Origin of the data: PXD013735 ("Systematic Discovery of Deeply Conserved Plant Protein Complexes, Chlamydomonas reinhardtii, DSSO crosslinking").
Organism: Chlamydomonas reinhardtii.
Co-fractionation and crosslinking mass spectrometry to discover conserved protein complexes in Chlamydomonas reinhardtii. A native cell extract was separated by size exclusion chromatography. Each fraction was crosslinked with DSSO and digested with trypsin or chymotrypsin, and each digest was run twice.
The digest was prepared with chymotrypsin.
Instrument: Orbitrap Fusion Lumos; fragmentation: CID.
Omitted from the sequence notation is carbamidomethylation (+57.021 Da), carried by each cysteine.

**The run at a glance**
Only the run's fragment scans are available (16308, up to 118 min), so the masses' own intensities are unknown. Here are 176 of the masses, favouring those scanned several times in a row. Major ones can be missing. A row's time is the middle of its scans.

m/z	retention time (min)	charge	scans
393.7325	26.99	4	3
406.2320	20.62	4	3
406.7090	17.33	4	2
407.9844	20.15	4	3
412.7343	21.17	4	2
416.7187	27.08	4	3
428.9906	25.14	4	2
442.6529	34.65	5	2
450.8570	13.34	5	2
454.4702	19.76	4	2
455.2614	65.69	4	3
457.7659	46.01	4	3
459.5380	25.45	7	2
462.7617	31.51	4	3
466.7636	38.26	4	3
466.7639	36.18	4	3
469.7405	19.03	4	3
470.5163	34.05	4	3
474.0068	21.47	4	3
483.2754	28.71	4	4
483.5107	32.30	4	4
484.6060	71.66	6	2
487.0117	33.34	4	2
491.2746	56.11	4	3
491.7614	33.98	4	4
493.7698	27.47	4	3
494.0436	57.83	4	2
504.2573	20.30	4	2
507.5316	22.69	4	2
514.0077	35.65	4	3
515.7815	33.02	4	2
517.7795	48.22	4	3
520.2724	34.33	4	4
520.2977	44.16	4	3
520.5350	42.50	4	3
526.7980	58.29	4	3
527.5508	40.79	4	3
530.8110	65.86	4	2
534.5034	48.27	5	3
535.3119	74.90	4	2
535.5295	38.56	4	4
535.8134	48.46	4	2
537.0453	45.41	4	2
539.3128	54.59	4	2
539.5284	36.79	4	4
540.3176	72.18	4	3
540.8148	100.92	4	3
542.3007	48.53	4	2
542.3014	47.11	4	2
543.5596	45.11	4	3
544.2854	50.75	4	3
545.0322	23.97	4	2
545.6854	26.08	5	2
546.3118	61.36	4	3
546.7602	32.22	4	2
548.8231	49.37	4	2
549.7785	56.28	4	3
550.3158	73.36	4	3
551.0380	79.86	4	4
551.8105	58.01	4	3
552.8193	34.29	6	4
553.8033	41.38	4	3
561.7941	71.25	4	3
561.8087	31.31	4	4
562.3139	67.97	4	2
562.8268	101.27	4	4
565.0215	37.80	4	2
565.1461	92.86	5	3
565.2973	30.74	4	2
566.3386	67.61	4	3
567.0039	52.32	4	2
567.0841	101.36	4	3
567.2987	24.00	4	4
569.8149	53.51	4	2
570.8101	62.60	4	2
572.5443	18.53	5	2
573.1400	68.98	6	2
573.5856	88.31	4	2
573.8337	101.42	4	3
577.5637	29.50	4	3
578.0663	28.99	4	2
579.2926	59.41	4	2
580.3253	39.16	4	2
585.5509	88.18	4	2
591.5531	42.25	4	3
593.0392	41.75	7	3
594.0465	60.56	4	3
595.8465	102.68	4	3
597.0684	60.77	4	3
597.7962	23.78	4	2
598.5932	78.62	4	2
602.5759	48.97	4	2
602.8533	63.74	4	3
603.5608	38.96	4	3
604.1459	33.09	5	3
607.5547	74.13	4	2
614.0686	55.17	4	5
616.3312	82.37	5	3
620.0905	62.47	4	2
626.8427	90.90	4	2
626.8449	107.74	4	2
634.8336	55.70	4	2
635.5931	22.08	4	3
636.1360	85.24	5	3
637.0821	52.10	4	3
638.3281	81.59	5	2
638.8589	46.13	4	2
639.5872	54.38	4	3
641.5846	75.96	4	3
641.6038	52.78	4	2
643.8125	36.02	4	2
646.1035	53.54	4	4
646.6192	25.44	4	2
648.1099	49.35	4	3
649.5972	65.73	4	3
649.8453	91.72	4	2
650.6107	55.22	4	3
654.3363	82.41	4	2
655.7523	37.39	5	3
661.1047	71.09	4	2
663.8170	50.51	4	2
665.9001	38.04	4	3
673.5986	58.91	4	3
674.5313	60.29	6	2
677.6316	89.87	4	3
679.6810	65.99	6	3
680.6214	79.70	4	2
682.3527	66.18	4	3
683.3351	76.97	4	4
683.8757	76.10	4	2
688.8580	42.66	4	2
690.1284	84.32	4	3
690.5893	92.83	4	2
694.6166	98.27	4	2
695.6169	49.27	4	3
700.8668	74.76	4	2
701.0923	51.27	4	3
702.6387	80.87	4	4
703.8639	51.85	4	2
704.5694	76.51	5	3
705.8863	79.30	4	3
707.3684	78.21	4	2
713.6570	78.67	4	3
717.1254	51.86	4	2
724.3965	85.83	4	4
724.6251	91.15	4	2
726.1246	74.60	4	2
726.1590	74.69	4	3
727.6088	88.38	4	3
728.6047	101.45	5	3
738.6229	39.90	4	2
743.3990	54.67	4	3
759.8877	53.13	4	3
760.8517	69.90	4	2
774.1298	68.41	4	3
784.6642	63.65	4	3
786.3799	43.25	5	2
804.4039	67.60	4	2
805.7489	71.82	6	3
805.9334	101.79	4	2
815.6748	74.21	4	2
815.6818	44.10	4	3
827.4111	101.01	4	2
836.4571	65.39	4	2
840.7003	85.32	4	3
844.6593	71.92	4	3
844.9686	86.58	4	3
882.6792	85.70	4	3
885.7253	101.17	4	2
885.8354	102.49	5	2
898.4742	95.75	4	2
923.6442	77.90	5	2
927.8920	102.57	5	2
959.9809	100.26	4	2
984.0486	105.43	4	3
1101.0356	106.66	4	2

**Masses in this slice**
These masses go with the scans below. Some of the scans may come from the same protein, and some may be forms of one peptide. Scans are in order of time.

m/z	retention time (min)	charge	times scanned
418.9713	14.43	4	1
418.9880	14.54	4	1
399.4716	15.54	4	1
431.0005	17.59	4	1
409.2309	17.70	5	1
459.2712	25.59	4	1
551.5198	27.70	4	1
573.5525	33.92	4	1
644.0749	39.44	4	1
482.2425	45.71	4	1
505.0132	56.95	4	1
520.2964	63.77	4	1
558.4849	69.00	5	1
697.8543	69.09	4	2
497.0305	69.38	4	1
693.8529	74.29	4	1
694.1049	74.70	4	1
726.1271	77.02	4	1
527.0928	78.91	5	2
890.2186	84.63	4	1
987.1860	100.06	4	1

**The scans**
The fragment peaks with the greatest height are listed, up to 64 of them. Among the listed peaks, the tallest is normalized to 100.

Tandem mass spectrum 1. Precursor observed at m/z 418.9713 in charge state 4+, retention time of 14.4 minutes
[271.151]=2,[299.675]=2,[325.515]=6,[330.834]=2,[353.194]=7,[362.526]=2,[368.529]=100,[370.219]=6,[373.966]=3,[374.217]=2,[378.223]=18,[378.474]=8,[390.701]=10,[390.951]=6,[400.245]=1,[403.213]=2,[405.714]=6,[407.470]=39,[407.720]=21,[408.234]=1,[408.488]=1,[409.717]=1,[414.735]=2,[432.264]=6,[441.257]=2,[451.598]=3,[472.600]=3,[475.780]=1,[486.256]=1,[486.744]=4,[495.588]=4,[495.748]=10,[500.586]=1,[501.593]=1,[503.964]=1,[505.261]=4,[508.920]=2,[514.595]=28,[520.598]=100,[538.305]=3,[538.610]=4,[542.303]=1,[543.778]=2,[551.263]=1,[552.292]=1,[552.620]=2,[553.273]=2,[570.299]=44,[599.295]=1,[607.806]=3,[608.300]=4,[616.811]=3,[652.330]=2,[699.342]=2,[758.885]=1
Labelled peaks:
| m/z | ion |
|---|---|
| 409.72 | y(8)++ |
| 325.52 | y(9)+++ +R |
| 552.29 | y(10)++ +E |
| 368.53 | y(10)+++ |
| 616.81 | y(11)++ +E |
| 652.33 | y(12)++ +A |
| 758.89 | y(14)++ +NV |
| 271.15 | b(2)+ +RN |
| 370.22 | b(3)+ +V |
| 441.26 | b(4)+ +A |
| 570.30 | b(5)+ +E |
| 699.34 | b(6)+ +E |
| 495.59 | b(13)+++ |
| 514.60 | b(14)+++ +G |
| 543.78 | y(10)-NH3++ |
| 607.81 | y(11)-H2O++ |
| 608.30 | y(11)-NH3++ |
| 353.19 | b(3)-NH3+ |
| 553.27 | b(5)-NH3+ |
| 542.30 | a(5)+ |
Candidate sequences: {"RNVAEERAGRKCGGL": "99%"}
Source protein: Ribosomal protein L15 (CHLRE_02g091100v5, A0A2K3E189)

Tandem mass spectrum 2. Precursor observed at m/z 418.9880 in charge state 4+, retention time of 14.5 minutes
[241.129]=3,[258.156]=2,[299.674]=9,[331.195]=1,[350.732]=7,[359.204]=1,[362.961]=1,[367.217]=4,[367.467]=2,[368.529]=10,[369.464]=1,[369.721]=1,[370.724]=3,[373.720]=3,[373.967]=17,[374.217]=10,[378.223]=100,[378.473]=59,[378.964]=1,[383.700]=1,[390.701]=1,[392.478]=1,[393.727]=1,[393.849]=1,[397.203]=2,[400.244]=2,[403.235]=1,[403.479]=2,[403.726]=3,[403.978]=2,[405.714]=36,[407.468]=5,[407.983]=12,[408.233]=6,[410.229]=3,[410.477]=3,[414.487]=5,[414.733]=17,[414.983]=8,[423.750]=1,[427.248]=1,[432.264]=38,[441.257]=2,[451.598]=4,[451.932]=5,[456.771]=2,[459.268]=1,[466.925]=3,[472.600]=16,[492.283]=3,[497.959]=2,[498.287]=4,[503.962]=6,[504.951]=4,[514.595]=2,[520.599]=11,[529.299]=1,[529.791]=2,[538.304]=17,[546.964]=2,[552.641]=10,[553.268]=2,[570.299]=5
Labelled peaks:
| m/z | ion |
|---|---|
| 432.26 | y(7)++ |
| 538.30 | y(9)++ +PD |
| 359.20 | y(9)+++ |
| 472.60 | y(12)+++ +PSR |
| 393.73 | y(13)++++ +R |
| 258.16 | b(2)+ +TR |
| 299.67 | b(5)++ +PSR |
| 405.71 | b(7)++ +PD |
| 441.26 | b(11)+++ |
| 497.96 | b(13)+++ +LG |
| 423.75 | y(7)-NH3++ |
| 529.30 | y(9)-H2O++ |
| 529.79 | y(9)-NH3++ |
| 241.13 | b(2)-NH3+ |
| 397.20 | b(7)-NH3++ |
| 414.49 | prec-H2O++++ |
| 414.73 | prec-NH3++++ |
| 553.27 | int PSRPD |
| 414.98 | prec-NH3++++ iso1 |
Candidate sequences: {"TRPSRPDKARRLGY": "90%"}
Source protein: Ribosomal protein L15 (CHLRE_02g091100v5, A0A2K3E189)

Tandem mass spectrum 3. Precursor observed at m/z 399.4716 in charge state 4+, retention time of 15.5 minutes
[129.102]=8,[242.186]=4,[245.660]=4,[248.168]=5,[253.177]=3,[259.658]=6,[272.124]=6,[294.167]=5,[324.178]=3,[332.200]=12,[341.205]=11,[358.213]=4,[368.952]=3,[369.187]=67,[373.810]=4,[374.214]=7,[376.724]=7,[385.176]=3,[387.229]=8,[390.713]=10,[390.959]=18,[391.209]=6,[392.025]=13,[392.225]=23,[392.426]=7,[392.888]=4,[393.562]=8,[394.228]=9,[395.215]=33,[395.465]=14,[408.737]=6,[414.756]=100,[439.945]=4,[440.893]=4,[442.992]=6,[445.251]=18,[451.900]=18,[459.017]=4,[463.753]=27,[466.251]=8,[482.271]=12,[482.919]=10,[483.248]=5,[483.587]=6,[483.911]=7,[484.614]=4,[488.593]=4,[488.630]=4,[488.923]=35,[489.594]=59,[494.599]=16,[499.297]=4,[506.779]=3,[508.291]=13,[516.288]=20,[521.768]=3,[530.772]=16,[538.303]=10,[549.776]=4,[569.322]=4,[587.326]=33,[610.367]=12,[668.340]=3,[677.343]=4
Labelled peaks:
| m/z | ion |
|---|---|
| 408.74 | y(7)++ |
| 466.25 | y(8)++ +D |
| 530.77 | y(9)++ +E |
| 677.34 | y(12)++ +GVH |
| 451.90 | y(12)+++ |
| 489.59 | y(13)+++ +L |
| 242.19 | b(2)+ +KL |
| 668.34 | b(12)++ |
| 488.59 | b(13)+++ +K |
| 521.77 | y(9)-H2O++ |
| 259.66 | b(5)-NH3++ |
| 324.18 | b(6)-NH3++ |
| 395.22 | prec-NH3++++ |
| 395.47 | prec-NH3++++ iso1 |
Candidate sequences: {"KLGVHEDSQNRAKL": "99%"}
Source protein: Histidine kinase/HSP90-like ATPase domain-containing protein (CHLRE_09g386750v5, A8J1U1)

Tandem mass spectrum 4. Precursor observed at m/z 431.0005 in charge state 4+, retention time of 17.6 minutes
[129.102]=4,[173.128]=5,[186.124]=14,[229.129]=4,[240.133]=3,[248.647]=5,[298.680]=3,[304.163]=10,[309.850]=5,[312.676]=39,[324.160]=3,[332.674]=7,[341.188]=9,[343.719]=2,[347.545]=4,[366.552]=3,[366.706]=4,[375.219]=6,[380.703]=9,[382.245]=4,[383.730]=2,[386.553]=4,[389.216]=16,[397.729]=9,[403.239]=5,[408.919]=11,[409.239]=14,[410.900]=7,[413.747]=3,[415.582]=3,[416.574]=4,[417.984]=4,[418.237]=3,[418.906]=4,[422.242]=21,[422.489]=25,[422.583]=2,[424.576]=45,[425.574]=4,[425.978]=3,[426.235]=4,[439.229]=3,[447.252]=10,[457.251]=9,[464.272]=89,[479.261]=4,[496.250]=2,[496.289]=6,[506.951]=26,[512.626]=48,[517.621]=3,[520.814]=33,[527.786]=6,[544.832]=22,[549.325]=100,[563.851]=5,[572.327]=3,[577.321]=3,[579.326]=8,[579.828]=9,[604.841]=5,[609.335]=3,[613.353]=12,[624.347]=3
Labelled peaks:
| m/z | ion |
|---|---|
| 457.25 | y(4)+ |
| 229.13 | y(4)++ |
| 413.75 | y(7)++ +QLK |
| 464.27 | y(8)++ +T |
| 309.85 | y(8)+++ |
| 520.81 | y(9)++ +I |
| 347.55 | y(9)+++ |
| 549.33 | y(10)++ +G |
| 366.55 | y(10)+++ |
| 613.35 | y(11)++ +Q |
| 409.24 | y(11)+++ |
| 447.25 | y(12)+++ +N |
| 512.63 | y(14)+++ +PV |
| 186.12 | b(2)+ +GK |
| 382.25 | b(4)+ +PV |
| 496.29 | b(5)+ +N |
| 248.65 | b(5)++ |
| 624.35 | b(6)+ +Q |
| 312.68 | b(6)++ |
| 341.19 | b(7)++ +G |
| 397.73 | b(8)++ +I |
| 604.84 | y(11)-NH3++ |
| 479.26 | b(5)-NH3+ |
| 240.13 | b(5)-NH3++ |
| 304.16 | b(6)-NH3++ |
| 332.67 | b(7)-NH3++ |
| 389.22 | b(8)-NH3++ |
| 439.23 | int PVNQ |
| 496.25 | int PVNQG |
| 609.34 | int PVNQGI |
Candidate sequences: {"GKPVNQGITQLKPARN": "99%"}
Source protein: Ribosomal protein L15 (CHLRE_02g091100v5, A0A2K3E189)

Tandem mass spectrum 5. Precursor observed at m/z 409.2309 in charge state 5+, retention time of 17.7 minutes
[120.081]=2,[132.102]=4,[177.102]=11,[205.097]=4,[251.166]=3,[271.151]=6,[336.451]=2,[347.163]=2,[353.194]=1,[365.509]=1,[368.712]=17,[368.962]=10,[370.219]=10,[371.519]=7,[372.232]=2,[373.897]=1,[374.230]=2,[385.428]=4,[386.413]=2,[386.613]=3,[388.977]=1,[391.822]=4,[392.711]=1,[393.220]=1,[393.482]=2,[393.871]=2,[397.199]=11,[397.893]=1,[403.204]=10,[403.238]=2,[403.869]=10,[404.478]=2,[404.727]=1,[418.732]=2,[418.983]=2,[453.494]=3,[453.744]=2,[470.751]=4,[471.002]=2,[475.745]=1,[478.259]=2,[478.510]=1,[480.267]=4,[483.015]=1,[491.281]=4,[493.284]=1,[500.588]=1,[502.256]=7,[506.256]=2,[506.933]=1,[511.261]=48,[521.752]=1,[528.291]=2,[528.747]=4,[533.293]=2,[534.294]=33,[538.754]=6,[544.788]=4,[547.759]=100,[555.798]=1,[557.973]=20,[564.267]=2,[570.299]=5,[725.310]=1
Labelled peaks:
| m/z | ion |
|---|---|
| 132.10 | y(1)+ +L |
| 491.28 | y(13)+++ |
| 534.29 | y(14)+++ +E |
| 557.97 | y(15)+++ +A |
| 271.15 | b(2)+ +RN |
| 370.22 | b(3)+ +V |
| 570.30 | b(5)+ +AE |
| 353.19 | b(3)-NH3+ |
| 177.10 | b(3)-NH3++ |
| 502.26 | int GRKC |
Candidate sequences: {"RNVAEERAGRKCGGLRVL selected as M+1": "75%", "other": "25%"}
Source protein: Ribosomal protein L15 (CHLRE_02g091100v5, A0A2K3E189), if the peptide is right

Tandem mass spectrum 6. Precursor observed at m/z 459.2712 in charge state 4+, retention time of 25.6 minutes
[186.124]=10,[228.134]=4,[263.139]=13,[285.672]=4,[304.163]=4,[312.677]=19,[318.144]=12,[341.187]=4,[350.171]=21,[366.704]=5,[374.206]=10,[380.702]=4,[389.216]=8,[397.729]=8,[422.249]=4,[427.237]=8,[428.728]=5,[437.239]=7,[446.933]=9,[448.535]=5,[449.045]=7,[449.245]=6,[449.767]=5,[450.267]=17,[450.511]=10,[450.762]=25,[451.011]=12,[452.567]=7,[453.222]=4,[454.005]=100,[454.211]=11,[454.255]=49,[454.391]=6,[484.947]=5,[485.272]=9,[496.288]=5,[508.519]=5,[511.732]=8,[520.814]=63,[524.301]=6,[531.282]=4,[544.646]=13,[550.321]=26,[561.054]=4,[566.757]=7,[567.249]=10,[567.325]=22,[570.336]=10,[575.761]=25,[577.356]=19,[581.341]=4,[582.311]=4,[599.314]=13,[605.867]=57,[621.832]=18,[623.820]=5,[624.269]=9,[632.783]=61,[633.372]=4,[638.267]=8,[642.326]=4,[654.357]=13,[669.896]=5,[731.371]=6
Relative to scan 4, this peptide measures about 113.08 Da heavier. The peaks in common include that scan's b(2)+, b(5)+, b(6)++, b(7)++ and b(8)++. Moved by the same mass, divided by the ion's charge: that scan's y(4)+ to 570.34 (y(5)+ here), y(4)++ to 285.67 (y(5)++ here), y(8)++ to 520.81 (y(9)++ here), y(9)++ to 577.36 (y(10)++ here), y(10)++ to 605.87 (y(11)++ here).
Labelled peaks:
| m/z | ion |
|---|---|
| 570.34 | y(5)+ |
| 285.67 | y(5)++ |
| 520.81 | y(9)++ |
| 577.36 | y(10)++ +I |
| 605.87 | y(11)++ +G |
| 669.90 | y(12)++ +Q |
| 446.93 | y(12)+++ |
| 484.95 | y(13)+++ +N |
| 550.32 | y(15)+++ +PV |
| 186.12 | b(2)+ +GK |
| 496.29 | b(5)+ +PVN |
| 312.68 | b(6)++ +Q |
| 341.19 | b(7)++ +G |
| 397.73 | b(8)++ +I |
| 422.25 | b(12)+++ |
| 228.13 | y(2)-H2O+ |
| 304.16 | b(6)-NH3++ |
| 389.22 | b(8)-NH3++ |
Candidate sequences: {"GKPVNQGITQLKPARNL": "90%"}
Source protein: Ribosomal protein L15 (CHLRE_02g091100v5, A0A2K3E189)

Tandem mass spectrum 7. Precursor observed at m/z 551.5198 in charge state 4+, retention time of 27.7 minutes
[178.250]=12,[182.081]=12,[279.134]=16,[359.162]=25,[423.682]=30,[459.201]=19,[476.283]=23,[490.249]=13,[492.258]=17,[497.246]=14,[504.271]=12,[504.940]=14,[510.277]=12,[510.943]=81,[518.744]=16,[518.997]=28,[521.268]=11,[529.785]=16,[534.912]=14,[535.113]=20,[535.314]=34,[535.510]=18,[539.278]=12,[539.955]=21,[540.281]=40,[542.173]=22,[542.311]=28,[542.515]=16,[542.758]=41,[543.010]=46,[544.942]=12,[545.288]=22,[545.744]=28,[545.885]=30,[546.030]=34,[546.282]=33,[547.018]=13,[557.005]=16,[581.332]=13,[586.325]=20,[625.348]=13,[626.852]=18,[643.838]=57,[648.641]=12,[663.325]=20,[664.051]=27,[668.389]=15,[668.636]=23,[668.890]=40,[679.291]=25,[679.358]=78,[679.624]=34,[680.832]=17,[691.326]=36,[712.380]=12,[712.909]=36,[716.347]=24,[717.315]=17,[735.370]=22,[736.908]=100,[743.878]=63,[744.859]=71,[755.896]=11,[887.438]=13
Labelled peaks:
| m/z | ion |
|---|---|
| 529.79 | y(8)++ |
| 586.33 | y(9)++ +I |
| 643.84 | y(10)++ +D |
| 679.36 | y(11)++ +A |
| 743.88 | y(12)++ +E |
| 663.33 | y(16)+++ |
| 717.32 | b(6)+ |
| 359.16 | b(6)++ |
| 423.68 | b(7)++ +E |
| 459.20 | b(8)++ +A |
| 648.64 | b(16)+++ |
| 691.33 | b(17)+++ +Q |
| 521.27 | y(8)-NH3++ |
| 735.37 | y(12)-NH3++ |
| 547.02 | prec-H2O++++ |
Candidate sequences: {"SQRDTEEADIEKERQQQL": "99%"}
Source protein: Uncharacterized protein (CHLRE_02g107550v5, A8I3U7)

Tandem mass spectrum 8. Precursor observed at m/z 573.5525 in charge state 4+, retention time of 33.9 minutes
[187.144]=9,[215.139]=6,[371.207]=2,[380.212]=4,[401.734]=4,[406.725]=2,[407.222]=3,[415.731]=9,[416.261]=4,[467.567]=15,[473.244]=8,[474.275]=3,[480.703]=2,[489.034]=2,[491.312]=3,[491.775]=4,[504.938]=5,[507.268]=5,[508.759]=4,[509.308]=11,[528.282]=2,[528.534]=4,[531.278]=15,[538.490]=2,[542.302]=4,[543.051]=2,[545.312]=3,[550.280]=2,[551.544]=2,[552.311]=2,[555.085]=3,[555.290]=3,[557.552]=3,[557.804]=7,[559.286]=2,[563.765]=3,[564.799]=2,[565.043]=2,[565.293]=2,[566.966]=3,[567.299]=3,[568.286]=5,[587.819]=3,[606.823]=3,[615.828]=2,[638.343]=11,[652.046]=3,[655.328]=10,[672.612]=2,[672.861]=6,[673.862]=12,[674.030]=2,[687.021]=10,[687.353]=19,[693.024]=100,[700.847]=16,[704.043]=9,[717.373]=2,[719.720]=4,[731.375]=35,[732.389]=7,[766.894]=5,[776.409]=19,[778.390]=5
Labelled peaks:
| m/z | ion |
|---|---|
| 531.28 | y(8)++ |
| 587.82 | y(9)++ +L |
| 638.34 | y(10)++ +T |
| 673.86 | y(11)++ +A |
| 731.38 | y(12)++ +D |
| 766.89 | y(13)++ +A |
| 655.33 | y(16)+++ +RM[+15.9949]Q |
| 693.02 | y(17)+++ +I |
| 215.14 | b(2)+ +TL |
| 380.21 | b(6)++ |
| 415.73 | b(7)++ +A |
| 473.24 | b(8)++ +D |
| 508.76 | b(9)++ +A |
| 559.29 | b(10)++ +T |
| 615.83 | b(11)++ +L |
| 704.04 | b(18)+++ |
| 371.21 | b(6)-H2O++ |
| 406.73 | b(7)-H2O++ |
| 407.22 | b(7)-NH3++ |
| 550.28 | b(10)-H2O++ |
| 606.82 | b(11)-H2O++ |
| 187.14 | a(2)+ |
| 557.55 | prec-CH4SO++++ |
| 557.80 | prec-CH4SO++++ iso1 |
Candidate sequences: {"TLIRM[+15.9949]QADATLPVEQRRNY": "99%"}
Source protein: Mitochondrial substrate carrier protein (CHLRE_16g672650v5, A0A2K3CVN0)

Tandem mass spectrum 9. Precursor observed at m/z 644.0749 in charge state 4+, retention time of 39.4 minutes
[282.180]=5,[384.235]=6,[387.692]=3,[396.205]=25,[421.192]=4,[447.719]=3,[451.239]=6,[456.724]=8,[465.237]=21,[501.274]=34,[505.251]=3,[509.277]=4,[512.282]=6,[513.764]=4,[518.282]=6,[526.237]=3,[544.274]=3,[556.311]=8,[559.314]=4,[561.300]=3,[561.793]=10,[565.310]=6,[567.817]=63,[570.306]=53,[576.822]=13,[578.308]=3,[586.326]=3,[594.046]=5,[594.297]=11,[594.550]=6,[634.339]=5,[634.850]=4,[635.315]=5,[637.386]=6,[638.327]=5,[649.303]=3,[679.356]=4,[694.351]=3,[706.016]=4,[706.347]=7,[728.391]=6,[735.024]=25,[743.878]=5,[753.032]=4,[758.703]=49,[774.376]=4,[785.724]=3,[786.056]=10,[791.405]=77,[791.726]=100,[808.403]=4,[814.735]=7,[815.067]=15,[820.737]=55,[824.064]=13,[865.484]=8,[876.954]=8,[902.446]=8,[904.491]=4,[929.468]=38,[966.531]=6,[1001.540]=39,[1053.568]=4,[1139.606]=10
Compared with scan 7, the neutral mass is about 370.22 Da heavier. Recurring here: that scan's y(11)++ and y(12)++. Moved by the same mass, divided by the ion's charge: that scan's b(6)++ to 544.27 (b(10)++ here), b(17)+++ to 814.74 (b(21)+++ here).
Labelled peaks:
| m/z | ion |
|---|---|
| 679.36 | y(11)++ |
| 743.88 | y(12)++ +E |
| 808.40 | y(13)++ +E |
| 706.02 | y(17)+++ |
| 735.02 | y(18)+++ +S |
| 758.70 | y(19)+++ +A |
| 791.73 | y(20)+++ +V |
| 594.05 | y(20)++++ |
| 820.74 | y(21)+++ +S |
| 586.33 | b(6)+ |
| 544.27 | b(10)++ |
| 814.74 | b(21)+++ |
| 282.18 | b(3)-H2O+ |
| 594.30 | y(20)++++ iso1 |
| 594.55 | y(20)++++ iso2 |
| 706.35 | y(17)+++ iso1 |
| 815.07 | b(21)+++ iso1 |
Candidate sequences: {"ISVASQRDTEEADIEKERQQQL": "90%"}
Source protein: Uncharacterized protein (CHLRE_02g107550v5, A8I3U7)

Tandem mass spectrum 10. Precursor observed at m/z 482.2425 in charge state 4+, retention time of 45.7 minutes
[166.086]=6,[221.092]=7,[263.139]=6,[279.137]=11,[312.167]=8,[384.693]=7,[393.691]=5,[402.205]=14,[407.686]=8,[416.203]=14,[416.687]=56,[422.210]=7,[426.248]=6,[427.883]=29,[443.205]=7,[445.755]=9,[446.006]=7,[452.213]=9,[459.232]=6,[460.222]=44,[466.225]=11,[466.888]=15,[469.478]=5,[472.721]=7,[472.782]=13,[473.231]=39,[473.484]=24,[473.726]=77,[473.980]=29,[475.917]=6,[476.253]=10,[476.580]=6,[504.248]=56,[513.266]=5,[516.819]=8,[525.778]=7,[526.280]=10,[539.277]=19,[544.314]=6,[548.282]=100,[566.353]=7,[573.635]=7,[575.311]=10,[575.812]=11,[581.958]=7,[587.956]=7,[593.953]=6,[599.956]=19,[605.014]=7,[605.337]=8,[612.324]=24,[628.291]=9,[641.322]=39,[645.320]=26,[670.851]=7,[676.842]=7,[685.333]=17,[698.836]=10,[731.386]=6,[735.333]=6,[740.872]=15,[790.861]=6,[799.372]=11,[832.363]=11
Labelled peaks:
| m/z | ion |
|---|---|
| 166.09 | y(1)+ +F |
| 426.25 | y(7)++ |
| 548.28 | y(9)++ +ED |
| 641.32 | y(10)++ +W |
| 427.88 | y(10)+++ |
| 799.37 | y(13)++ +SND |
| 599.96 | y(15)+++ +SI |
| 645.32 | b(6)+ |
| 416.20 | b(7)++ +W |
| 466.23 | b(12)+++ |
| 539.28 | y(9)-H2O++ |
| 790.86 | y(13)-NH3++ |
| 513.27 | b(5)-NH3+ |
| 628.29 | b(6)-NH3+ |
| 407.69 | b(7)-NH3++ |
Candidate sequences: {"KSISNDWEDHLAVKHF": "99%"}
Source protein: Histidine kinase/HSP90-like ATPase domain-containing protein (CHLRE_09g386750v5, A8J1U1)

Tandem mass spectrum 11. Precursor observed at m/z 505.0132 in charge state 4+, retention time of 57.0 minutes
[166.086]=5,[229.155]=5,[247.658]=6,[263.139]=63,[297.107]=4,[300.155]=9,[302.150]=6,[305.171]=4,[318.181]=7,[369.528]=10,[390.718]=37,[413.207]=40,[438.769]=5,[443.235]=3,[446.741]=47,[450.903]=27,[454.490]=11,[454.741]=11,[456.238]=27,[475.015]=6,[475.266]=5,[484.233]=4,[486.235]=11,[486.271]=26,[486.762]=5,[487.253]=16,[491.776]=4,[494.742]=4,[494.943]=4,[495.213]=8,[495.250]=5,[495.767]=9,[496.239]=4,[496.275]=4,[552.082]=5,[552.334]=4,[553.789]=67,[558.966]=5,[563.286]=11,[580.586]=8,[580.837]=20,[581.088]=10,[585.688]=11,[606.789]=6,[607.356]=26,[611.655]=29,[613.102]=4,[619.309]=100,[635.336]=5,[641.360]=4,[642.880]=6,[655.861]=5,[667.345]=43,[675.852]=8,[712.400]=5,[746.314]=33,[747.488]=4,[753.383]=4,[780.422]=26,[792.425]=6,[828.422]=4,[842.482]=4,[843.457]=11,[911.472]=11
Labelled peaks:
| m/z | ion |
|---|---|
| 446.74 | y(8)++ |
| 553.79 | y(10)++ +VD |
| 369.53 | y(10)+++ |
| 619.31 | y(11)++ +M |
| 413.21 | y(11)+++ |
| 675.85 | y(12)++ +I |
| 450.90 | y(12)+++ |
| 667.35 | b(5)+ |
| 780.42 | b(6)+ +I |
| 390.72 | b(6)++ |
| 911.47 | b(7)+ +M |
| 456.24 | b(7)++ |
| 563.29 | b(9)++ +VD |
| 495.25 | y(9)-H2O++ |
Candidate sequences: {"KYFEVIMVDPAHNAIRN": "90%"}
Source protein: Ribosomal protein L15 (CHLRE_02g091100v5, A0A2K3E189)

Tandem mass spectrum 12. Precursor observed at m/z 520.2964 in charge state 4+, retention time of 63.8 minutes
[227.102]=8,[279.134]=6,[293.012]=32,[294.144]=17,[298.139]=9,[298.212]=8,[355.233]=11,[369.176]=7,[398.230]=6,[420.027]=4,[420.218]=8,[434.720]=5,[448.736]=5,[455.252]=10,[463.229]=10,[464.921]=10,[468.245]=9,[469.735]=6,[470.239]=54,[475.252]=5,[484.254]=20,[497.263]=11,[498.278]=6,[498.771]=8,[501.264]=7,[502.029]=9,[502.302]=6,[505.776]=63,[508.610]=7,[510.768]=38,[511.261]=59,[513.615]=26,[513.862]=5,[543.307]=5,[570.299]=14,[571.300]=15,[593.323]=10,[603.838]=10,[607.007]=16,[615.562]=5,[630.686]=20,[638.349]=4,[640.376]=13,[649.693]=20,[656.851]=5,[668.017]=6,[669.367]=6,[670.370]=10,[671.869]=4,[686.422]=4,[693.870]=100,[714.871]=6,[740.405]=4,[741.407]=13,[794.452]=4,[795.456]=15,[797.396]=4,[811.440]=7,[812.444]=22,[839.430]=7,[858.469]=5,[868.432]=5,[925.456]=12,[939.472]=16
Labelled peaks:
| m/z | ion |
|---|---|
| 686.42 | y(7)+ |
| 498.77 | b(9)++ |
| 603.84 | b(11)++ +PL |
| 464.92 | b(12)+++ +W |
| 607.01 | b(16)+++ |
| 630.69 | b(17)+++ +A |
| 649.69 | b(18)+++ +G |
Candidate sequences: {"KARNNGQNLPLWQKAVAGL": "90%"}
Source protein: Mitochondrial substrate carrier protein (CHLRE_16g672650v5, A0A2K3CVN0)

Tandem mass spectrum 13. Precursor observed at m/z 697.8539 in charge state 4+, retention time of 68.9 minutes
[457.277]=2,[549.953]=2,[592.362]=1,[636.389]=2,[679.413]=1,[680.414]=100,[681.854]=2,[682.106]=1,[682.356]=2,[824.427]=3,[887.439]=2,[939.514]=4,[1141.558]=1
Labelled peaks:
| m/z | ion |
|---|---|
| 824.43 | y(14)++ |
| 549.95 | y(14)+++ |
| 887.44 | y(22)+++ |
| 1141.56 | b(9)+ |
| 681.85 | prec-CH4SO++++ |
| 682.11 | prec-CH4SO++++ iso1 |
| 682.36 | prec-CH4SO++++ iso2 |
Candidate sequences: {"KYFEVIM[+15.9949]VDPAHNAIRNDARINW": "60%", "other": "40%"}
Source protein: Ribosomal protein L15 (CHLRE_02g091100v5, A0A2K3E189), if the peptide is right

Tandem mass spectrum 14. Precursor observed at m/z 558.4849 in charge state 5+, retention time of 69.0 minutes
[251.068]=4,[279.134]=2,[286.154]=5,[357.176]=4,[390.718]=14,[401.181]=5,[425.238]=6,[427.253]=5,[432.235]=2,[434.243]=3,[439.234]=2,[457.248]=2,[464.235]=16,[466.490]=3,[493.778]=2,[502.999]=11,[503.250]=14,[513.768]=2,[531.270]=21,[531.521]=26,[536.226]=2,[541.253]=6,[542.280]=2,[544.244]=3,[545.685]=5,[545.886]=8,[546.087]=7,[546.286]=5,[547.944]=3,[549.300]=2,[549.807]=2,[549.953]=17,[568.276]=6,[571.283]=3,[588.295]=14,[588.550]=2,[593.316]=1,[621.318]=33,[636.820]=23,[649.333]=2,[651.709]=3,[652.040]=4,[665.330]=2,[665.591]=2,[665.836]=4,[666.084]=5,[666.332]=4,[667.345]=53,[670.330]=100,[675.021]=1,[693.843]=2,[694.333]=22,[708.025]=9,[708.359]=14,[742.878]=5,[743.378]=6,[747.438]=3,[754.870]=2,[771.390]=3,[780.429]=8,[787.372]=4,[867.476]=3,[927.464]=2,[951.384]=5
Compared with scan 11, the neutral mass is about 771.36 Da heavier. Recurring here: scan 11's b(5)+, b(6)+ and b(6)++. Shifted by that mass, divided by the ion's charge: that scan's y(11)+++ to 670.33 (y(17)+++ here), y(12)+++ to 708.03 (y(18)+++ here).
Labelled peaks:
| m/z | ion |
|---|---|
| 549.95 | y(14)+++ |
| 588.30 | y(15)+++ +D |
| 621.32 | y(16)+++ +V |
| 670.33 | y(17)+++ +M[+15.9949] |
| 708.03 | y(18)+++ +I |
| 439.23 | b(3)+ +KYF |
| 568.28 | b(4)+ +E |
| 667.35 | b(5)+ +V |
| 780.43 | b(6)+ +I |
| 390.72 | b(6)++ |
| 927.46 | b(7)+ +M[+15.9949] |
| 464.24 | b(7)++ |
| 513.77 | b(8)++ +V |
| 571.28 | b(9)++ +D |
| 286.15 | y(4)-NH3++ |
| 649.33 | b(5)-H2O+ |
| 545.69 | prec-CH4SO^5 |
| 545.89 | prec-CH4SO^5 iso1 |
| 546.09 | prec-CH4SO^5 iso2 |
| 546.29 | prec-CH4SO^5 iso3 |
| 708.36 | y(18)+++ iso1 |
Candidate sequences: {"KYFEVIM[+15.9949]VDPAHNAIRNDARINW": "90%"}
Source protein: Ribosomal protein L15 (CHLRE_02g091100v5, A0A2K3E189)

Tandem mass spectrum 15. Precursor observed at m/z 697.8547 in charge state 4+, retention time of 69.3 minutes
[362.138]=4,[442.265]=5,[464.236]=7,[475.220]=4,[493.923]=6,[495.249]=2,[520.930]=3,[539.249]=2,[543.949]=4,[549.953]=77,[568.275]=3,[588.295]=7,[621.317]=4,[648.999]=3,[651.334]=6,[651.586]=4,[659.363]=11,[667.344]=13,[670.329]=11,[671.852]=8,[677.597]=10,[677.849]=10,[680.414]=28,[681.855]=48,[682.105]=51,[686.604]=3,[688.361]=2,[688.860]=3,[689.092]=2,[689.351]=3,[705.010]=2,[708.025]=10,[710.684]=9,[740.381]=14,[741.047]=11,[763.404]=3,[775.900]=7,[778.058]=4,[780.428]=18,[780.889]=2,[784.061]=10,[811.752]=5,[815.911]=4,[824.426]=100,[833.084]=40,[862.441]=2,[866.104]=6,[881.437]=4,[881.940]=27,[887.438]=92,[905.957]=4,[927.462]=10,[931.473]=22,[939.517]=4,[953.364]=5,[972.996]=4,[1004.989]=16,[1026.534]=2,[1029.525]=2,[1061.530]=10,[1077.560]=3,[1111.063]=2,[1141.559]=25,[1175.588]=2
Same neutral mass as scan 14, in a different charge state and at about the same time. The peaks in common include that scan's b(6)+, b(7)+, b(7)++, y(14)+++, y(15)+++, y(16)+++, y(17)+++ and y(18)+++.
Labelled peaks:
| m/z | ion |
|---|---|
| 659.36 | y(5)+ |
| 671.85 | y(11)++ |
| 740.38 | y(12)++ +H |
| 493.92 | y(12)+++ |
| 775.90 | y(13)++ +A |
| 824.43 | y(14)++ +P |
| 549.95 | y(14)+++ |
| 881.94 | y(15)++ +D |
| 588.30 | y(15)+++ |
| 931.47 | y(16)++ +V |
| 621.32 | y(16)+++ |
| 1004.99 | y(17)++ +M[+15.9949] |
| 670.33 | y(17)+++ |
| 1061.53 | y(18)++ +I |
| 708.03 | y(18)+++ |
| 1111.06 | y(19)++ +V |
| 741.05 | y(19)+++ |
| 1175.59 | y(20)++ +E |
| 784.06 | y(20)+++ |
| 833.08 | y(21)+++ +F |
| 887.44 | y(22)+++ +Y |
| 568.28 | b(4)+ |
| 667.34 | b(5)+ +V |
| 780.43 | b(6)+ +I |
| 927.46 | b(7)+ +M[+15.9949] |
| 464.24 | b(7)++ |
| 1026.53 | b(8)+ +V |
| 1141.56 | b(9)+ +D |
| 710.68 | b(18)+++ |
| 815.91 | y(14)-NH3++ |
| 973.00 | y(17)-CH4SO++ |
| 763.40 | b(6)-NH3+ |
| 1077.56 | b(9)-CH4SO+ |
| 681.86 | prec-CH4SO++++ |
| 362.14 | int M[+15.9949]VD |
| 475.22 | int IM[+15.9949]VD |
| 539.25 | int YFEV |
| 682.11 | prec-CH4SO++++ iso1 |
Candidate sequences: {"KYFEVIM[+15.9949]VDPAHNAIRNDARINW": "99%"}
Source protein: Ribosomal protein L15 (CHLRE_02g091100v5, A0A2K3E189)

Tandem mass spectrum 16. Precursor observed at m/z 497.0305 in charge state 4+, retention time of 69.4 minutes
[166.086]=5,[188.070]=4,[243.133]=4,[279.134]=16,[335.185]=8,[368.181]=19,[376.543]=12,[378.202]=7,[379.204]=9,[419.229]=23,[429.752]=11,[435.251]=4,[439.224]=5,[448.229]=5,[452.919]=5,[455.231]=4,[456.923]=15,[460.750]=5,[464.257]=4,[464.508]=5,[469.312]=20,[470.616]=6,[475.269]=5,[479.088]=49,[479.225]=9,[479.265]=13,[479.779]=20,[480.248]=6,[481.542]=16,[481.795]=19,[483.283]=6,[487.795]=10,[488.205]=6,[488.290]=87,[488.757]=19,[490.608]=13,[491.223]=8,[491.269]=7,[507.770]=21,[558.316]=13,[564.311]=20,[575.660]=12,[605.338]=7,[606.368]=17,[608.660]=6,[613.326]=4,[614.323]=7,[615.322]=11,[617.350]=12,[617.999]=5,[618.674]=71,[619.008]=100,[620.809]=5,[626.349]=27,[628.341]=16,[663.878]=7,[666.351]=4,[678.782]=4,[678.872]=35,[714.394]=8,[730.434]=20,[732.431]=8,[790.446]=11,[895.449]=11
Labelled peaks:
| m/z | ion |
|---|---|
| 617.35 | y(5)+ |
| 730.43 | y(6)+ +L |
| 429.75 | y(7)++ +Q |
| 507.77 | b(9)++ |
| 564.31 | b(10)++ +I |
| 376.54 | b(10)+++ |
| 628.34 | b(11)++ +Q |
| 419.23 | b(11)+++ |
| 456.92 | b(12)+++ +L |
| 575.66 | b(15)+++ +DKL |
| 618.67 | b(16)+++ +E |
| 243.13 | y(2)-H2O+ |
| 619.01 | b(16)+++ iso1 |
Candidate sequences: {"RTRELTDAAIQLDKLEL": "90%"}
Source protein: RRM domain-containing protein (CHLRE_12g549100v5, A0A2K3D6A2)

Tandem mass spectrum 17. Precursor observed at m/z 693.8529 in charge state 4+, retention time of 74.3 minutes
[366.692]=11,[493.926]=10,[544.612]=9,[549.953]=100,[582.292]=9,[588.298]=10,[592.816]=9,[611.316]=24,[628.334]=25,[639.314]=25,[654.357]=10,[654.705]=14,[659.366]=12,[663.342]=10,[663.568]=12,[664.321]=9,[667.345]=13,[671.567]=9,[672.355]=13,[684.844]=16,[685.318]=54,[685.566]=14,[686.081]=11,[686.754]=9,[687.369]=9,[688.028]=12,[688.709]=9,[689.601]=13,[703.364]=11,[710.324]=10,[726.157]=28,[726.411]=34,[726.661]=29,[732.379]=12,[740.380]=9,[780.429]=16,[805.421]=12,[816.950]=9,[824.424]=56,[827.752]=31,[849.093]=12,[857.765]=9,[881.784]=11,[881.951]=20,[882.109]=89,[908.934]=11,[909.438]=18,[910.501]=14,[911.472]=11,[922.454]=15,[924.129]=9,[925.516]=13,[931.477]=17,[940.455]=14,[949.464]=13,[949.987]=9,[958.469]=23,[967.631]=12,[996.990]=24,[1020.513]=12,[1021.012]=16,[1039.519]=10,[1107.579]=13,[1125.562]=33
Relative to scan 14, this peptide measures about 16.01 Da lighter. The peaks in common include that scan's b(5)+, b(6)+, y(14)+++ and y(15)+++. Moved by the same mass: that scan's b(7)+ to 911.47.
Labelled peaks:
| m/z | ion |
|---|---|
| 659.37 | y(5)+ |
| 740.38 | y(12)++ |
| 493.93 | y(12)+++ |
| 824.42 | y(14)++ +PA |
| 549.95 | y(14)+++ |
| 881.95 | y(15)++ +D |
| 588.30 | y(15)+++ |
| 931.48 | y(16)++ +V |
| 996.99 | y(17)++ +M |
| 827.75 | y(21)+++ |
| 882.11 | y(22)+++ +Y |
| 667.35 | b(5)+ |
| 780.43 | b(6)+ +I |
| 911.47 | b(7)+ +M |
| 1125.56 | b(9)+ +VD |
| 663.34 | y(11)-NH3++ |
| 922.45 | y(16)-H2O++ |
| 689.60 | prec-NH3++++ |
Candidate sequences: {"KYFEVIMVDPAHNAIRNDARINW": "90%"}
Source protein: Ribosomal protein L15 (CHLRE_02g091100v5, A0A2K3E189)

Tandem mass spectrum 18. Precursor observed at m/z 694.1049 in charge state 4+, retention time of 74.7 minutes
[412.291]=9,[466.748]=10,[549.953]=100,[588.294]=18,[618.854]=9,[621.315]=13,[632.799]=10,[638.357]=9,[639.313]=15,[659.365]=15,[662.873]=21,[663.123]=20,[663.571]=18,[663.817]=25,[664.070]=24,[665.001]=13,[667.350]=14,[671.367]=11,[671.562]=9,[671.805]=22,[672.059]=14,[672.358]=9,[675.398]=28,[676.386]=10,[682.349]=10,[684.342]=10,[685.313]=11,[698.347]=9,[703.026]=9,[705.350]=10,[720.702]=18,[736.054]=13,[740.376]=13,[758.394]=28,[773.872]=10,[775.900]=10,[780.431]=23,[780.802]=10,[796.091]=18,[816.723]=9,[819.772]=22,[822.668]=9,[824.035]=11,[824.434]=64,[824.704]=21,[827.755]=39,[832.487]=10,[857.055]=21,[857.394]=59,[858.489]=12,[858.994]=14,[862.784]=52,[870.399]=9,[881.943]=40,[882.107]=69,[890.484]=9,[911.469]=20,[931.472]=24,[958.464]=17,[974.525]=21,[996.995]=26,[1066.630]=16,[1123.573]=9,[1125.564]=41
Labelled peaks:
| m/z | ion |
|---|---|
| 659.37 | y(5)+ |
| 740.38 | y(12)++ |
| 775.90 | y(13)++ +A |
| 824.43 | y(14)++ +P |
| 549.95 | y(14)+++ |
| 881.94 | y(15)++ +D |
| 588.29 | y(15)+++ |
| 931.47 | y(16)++ +V |
| 621.32 | y(16)+++ |
| 997.00 | y(17)++ +M |
| 665.00 | y(17)+++ |
| 827.76 | y(21)+++ |
| 882.11 | y(22)+++ +Y |
| 667.35 | b(5)+ |
| 780.43 | b(6)+ +I |
| 911.47 | b(7)+ +M |
| 1125.56 | b(9)+ +VD |
| 705.35 | b(18)+++ |
Candidate sequences: {"KYFEVIMVDPAHNAIRNDARINW selected as M+1": "90%"}
Source protein: Ribosomal protein L15 (CHLRE_02g091100v5, A0A2K3E189)

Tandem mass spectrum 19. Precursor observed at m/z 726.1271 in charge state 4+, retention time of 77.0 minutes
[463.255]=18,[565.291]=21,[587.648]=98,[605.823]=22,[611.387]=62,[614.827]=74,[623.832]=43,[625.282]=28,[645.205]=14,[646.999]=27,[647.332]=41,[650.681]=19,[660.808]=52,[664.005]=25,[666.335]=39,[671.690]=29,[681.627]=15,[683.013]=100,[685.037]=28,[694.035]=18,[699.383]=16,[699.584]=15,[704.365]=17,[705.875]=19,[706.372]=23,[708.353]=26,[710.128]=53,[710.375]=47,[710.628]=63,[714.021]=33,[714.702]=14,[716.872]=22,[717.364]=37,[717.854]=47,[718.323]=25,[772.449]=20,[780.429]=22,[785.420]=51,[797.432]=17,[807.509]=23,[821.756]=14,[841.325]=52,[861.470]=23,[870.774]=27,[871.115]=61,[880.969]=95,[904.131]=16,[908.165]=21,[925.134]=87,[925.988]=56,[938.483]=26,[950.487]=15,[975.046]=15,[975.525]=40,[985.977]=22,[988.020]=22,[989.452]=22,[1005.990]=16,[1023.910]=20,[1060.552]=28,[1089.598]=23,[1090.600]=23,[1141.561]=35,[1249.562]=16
Against scan 15, the neutral mass is about 113.09 Da heavier. Shared peaks include that scan's b(6)+ and b(9)+. Moved by the same mass, divided by the ion's charge: that scan's y(5)+ to 772.45 (y(6)+ here), y(14)++ to 880.97 (y(15)++ here), y(14)+++ to 587.65 (y(15)+++ here), y(15)++ to 938.48 (y(16)++ here), y(16)++ to 988.02 (y(17)++ here).
Labelled peaks:
| m/z | ion |
|---|---|
| 772.45 | y(6)+ |
| 880.97 | y(15)++ |
| 587.65 | y(15)+++ |
| 938.48 | y(16)++ +D |
| 988.02 | y(17)++ +V |
| 821.76 | y(21)+++ |
| 870.77 | y(22)+++ +F |
| 925.13 | y(23)+++ +Y |
| 780.43 | b(6)+ |
| 1141.56 | b(9)+ +M[+15.9949]VD |
| 710.13 | prec-CH4SO++++ |
| 710.38 | prec-CH4SO++++ iso1 |
| 710.63 | prec-CH4SO++++ iso2 |
| 871.12 | y(22)+++ iso1 |
Candidate sequences: {"KYFEVIM[+15.9949]VDPAHNAIRNDARINWL": "90%"}
Source protein: Ribosomal protein L15 (CHLRE_02g091100v5, A0A2K3E189)

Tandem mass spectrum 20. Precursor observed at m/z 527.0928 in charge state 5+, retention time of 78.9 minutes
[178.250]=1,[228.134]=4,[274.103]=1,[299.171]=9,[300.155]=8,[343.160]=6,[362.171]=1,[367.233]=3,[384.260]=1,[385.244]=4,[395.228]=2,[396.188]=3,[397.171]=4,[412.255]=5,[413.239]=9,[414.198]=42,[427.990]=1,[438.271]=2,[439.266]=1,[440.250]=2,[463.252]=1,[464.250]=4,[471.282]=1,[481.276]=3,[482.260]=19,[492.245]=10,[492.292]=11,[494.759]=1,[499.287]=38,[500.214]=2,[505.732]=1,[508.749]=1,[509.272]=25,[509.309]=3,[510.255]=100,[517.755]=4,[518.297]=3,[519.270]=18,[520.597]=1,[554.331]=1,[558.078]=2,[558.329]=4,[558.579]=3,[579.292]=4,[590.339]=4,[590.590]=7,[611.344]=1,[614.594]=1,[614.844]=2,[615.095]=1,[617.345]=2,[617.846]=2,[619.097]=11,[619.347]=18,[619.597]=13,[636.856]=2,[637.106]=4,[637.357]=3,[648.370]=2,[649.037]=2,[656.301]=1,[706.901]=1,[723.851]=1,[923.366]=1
Labelled peaks:
| m/z | ion |
|---|---|
| 648.37 | y(6)+ |
| 617.35 | y(11)++ |
| 492.29 | y(13)+++ +LK |
| 611.34 | y(16)+++ +VEE |
| 649.04 | y(17)+++ +L |
| 274.10 | b(3)+ +SAD |
| 579.29 | b(10)++ |
| 617.85 | y(11)++ iso1 |
Candidate sequences: {"SADERKLVEELKELQSKTKVGPF": "90%"}
Source protein: Chloroplast DnaJ-like protein 1 (CDJ1, Q66YD3)

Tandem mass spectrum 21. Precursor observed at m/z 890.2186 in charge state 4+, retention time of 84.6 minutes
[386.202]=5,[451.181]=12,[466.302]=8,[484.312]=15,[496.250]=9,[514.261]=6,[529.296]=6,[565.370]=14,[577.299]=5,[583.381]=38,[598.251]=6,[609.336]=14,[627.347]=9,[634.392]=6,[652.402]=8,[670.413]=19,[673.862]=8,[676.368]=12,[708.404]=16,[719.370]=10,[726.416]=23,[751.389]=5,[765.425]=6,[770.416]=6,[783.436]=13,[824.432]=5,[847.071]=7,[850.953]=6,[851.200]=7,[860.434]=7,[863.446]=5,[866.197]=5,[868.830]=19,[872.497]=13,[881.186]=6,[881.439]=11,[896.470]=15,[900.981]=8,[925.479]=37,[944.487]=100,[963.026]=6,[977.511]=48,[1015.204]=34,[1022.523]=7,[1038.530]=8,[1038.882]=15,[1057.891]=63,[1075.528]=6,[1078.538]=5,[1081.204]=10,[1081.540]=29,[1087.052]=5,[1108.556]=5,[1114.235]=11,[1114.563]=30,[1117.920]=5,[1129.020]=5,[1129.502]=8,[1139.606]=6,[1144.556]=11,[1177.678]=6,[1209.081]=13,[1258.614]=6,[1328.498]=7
Labelled peaks:
| m/z | ion |
|---|---|
| 673.86 | y(11)++ |
| 896.47 | y(23)+++ |
| 925.48 | y(24)+++ +S |
| 944.49 | y(25)+++ +G |
| 977.51 | y(26)+++ +V |
| 1015.20 | y(27)+++ +L |
| 1038.88 | y(28)+++ +A |
| 1057.89 | y(29)+++ +G |
| 386.20 | b(5)+ |
| 514.26 | b(7)+ +GA |
| 627.35 | b(8)+ +L |
| 726.42 | b(9)+ +V |
| 783.44 | b(10)+ +G |
| 1087.05 | y(18)-NH3++ |
| 496.25 | b(7)-H2O+ |
| 609.34 | b(8)-H2O+ |
| 708.40 | b(9)-H2O+ |
| 765.43 | b(10)-H2O+ |
Candidate sequences: {"SAGGIGALVGSPADLTLIRM[+15.9949]QADATLPVEQRRNY selected as M+1": "60%", "other": "40%"}
Source protein: Mitochondrial substrate carrier protein (CHLRE_16g672650v5, A0A2K3CVN0), if the peptide is right

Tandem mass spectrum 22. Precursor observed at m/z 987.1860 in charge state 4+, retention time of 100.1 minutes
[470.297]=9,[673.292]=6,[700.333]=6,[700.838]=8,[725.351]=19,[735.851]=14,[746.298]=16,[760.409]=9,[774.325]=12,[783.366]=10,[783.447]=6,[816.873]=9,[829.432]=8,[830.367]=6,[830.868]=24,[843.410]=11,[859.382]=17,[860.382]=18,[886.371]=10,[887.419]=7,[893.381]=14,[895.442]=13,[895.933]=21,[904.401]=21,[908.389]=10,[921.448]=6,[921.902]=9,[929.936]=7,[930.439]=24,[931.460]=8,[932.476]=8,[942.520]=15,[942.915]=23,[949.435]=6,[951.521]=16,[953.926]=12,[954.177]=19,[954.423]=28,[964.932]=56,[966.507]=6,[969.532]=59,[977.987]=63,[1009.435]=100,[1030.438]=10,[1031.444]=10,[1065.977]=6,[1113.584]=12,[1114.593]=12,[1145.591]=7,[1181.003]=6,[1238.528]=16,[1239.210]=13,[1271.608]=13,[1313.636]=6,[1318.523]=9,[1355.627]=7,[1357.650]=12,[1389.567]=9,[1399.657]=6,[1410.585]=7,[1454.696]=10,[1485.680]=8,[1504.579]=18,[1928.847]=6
Labelled peaks:
| m/z | ion |
|---|---|
| 1009.44 | y(19)++ |
| 1065.98 | y(20)++ +L |
| 1181.00 | y(22)++ +DD |
| 1238.53 | y(23)++ +D |
| 843.41 | b(8)+ |
| 1271.61 | b(12)+ |
| 1399.66 | b(14)+ +GA |
| 1928.85 | b(19)+ |
Candidate sequences: {"GLSIDEEVEEGLGAADDDLPPLEEDAAAGEGSRM[+15.9949]EEVD": "60%", "other": "40%"}
Source protein: Histidine kinase/HSP90-like ATPase domain-containing protein (CHLRE_09g386750v5, A8J1U1), if the peptide is right

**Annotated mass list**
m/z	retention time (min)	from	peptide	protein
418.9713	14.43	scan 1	RNVAEERAGRKCGGL	Ribosomal protein L15 (A0A2K3E189)
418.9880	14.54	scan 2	TRPSRPDKARRLGY	Ribosomal protein L15 (A0A2K3E189)
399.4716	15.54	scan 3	KLGVHEDSQNRAKL	Histidine kinase/HSP90-like ATPase domain-containing protein (A8J1U1)
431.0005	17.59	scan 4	GKPVNQGITQLKPARN	Ribosomal protein L15 (A0A2K3E189)
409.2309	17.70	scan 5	RNVAEERAGRKCGGLRVL selected as M+1 (uncertain)	Ribosomal protein L15 (A0A2K3E189), if the peptide is right
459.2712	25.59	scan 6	GKPVNQGITQLKPARNL	Ribosomal protein L15 (A0A2K3E189)
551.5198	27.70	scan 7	SQRDTEEADIEKERQQQL	Uncharacterized protein (A8I3U7)
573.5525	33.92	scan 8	TLIRM[+15.9949]QADATLPVEQRRNY	Mitochondrial substrate carrier protein (A0A2K3CVN0)
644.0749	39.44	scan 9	ISVASQRDTEEADIEKERQQQL	Uncharacterized protein (A8I3U7)
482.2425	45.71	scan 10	KSISNDWEDHLAVKHF	Histidine kinase/HSP90-like ATPase domain-containing protein (A8J1U1)
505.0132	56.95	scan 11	KYFEVIMVDPAHNAIRN	Ribosomal protein L15 (A0A2K3E189)
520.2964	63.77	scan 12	KARNNGQNLPLWQKAVAGL	Mitochondrial substrate carrier protein (A0A2K3CVN0)
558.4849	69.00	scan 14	KYFEVIM[+15.9949]VDPAHNAIRNDARINW	Ribosomal protein L15 (A0A2K3E189)
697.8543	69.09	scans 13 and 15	KYFEVIM[+15.9949]VDPAHNAIRNDARINW	Ribosomal protein L15 (A0A2K3E189)
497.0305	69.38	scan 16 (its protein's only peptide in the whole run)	RTRELTDAAIQLDKLEL	RRM domain-containing protein (A0A2K3D6A2) (rests on one peptide)
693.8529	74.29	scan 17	KYFEVIMVDPAHNAIRNDARINW	Ribosomal protein L15 (A0A2K3E189)
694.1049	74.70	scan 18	KYFEVIMVDPAHNAIRNDARINW selected as M+1	Ribosomal protein L15 (A0A2K3E189)
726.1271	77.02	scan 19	KYFEVIM[+15.9949]VDPAHNAIRNDARINWL	Ribosomal protein L15 (A0A2K3E189)
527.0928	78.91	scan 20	SADERKLVEELKELQSKTKVGPF	CDJ1
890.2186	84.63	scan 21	SAGGIGALVGSPADLTLIRM[+15.9949]QADATLPVEQRRNY selected as M+1 (uncertain)	Mitochondrial substrate carrier protein (A0A2K3CVN0), if the peptide is right
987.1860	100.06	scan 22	GLSIDEEVEEGLGAADDDLPPLEEDAAAGEGSRM[+15.9949]EEVD (uncertain)	Histidine kinase/HSP90-like ATPase domain-containing protein (A8J1U1), if the peptide is right

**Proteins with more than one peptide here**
- Scans 1, 2, 4, 6, 11, 14, 15, 17, 18 and 19: 7 peptides of Ribosomal protein L15 (CHLRE_02g091100v5, A0A2K3E189). These scans cover residues 68-81, 110-141 and 156-179 of its 232 residues. Scans 5 and 13 may belong here too.
- Scans 3 and 10: 2 peptides of Histidine kinase/HSP90-like ATPase domain-containing protein (CHLRE_09g386750v5, A8J1U1). These scans cover residues 287-302 and 419-432 of its 705 residues. Scan 22 may belong here too.
- Scans 7 and 9: 2 peptides of Uncharacterized protein (CHLRE_02g107550v5, A8I3U7). These scans cover residues 109-130 of its 278 residues.
- Scans 8 and 12: 2 peptides of Mitochondrial substrate carrier protein (CHLRE_16g672650v5, A0A2K3CVN0). These scans cover residues 71-89 and 105-123 of its 275 residues. Scan 21 may belong here too.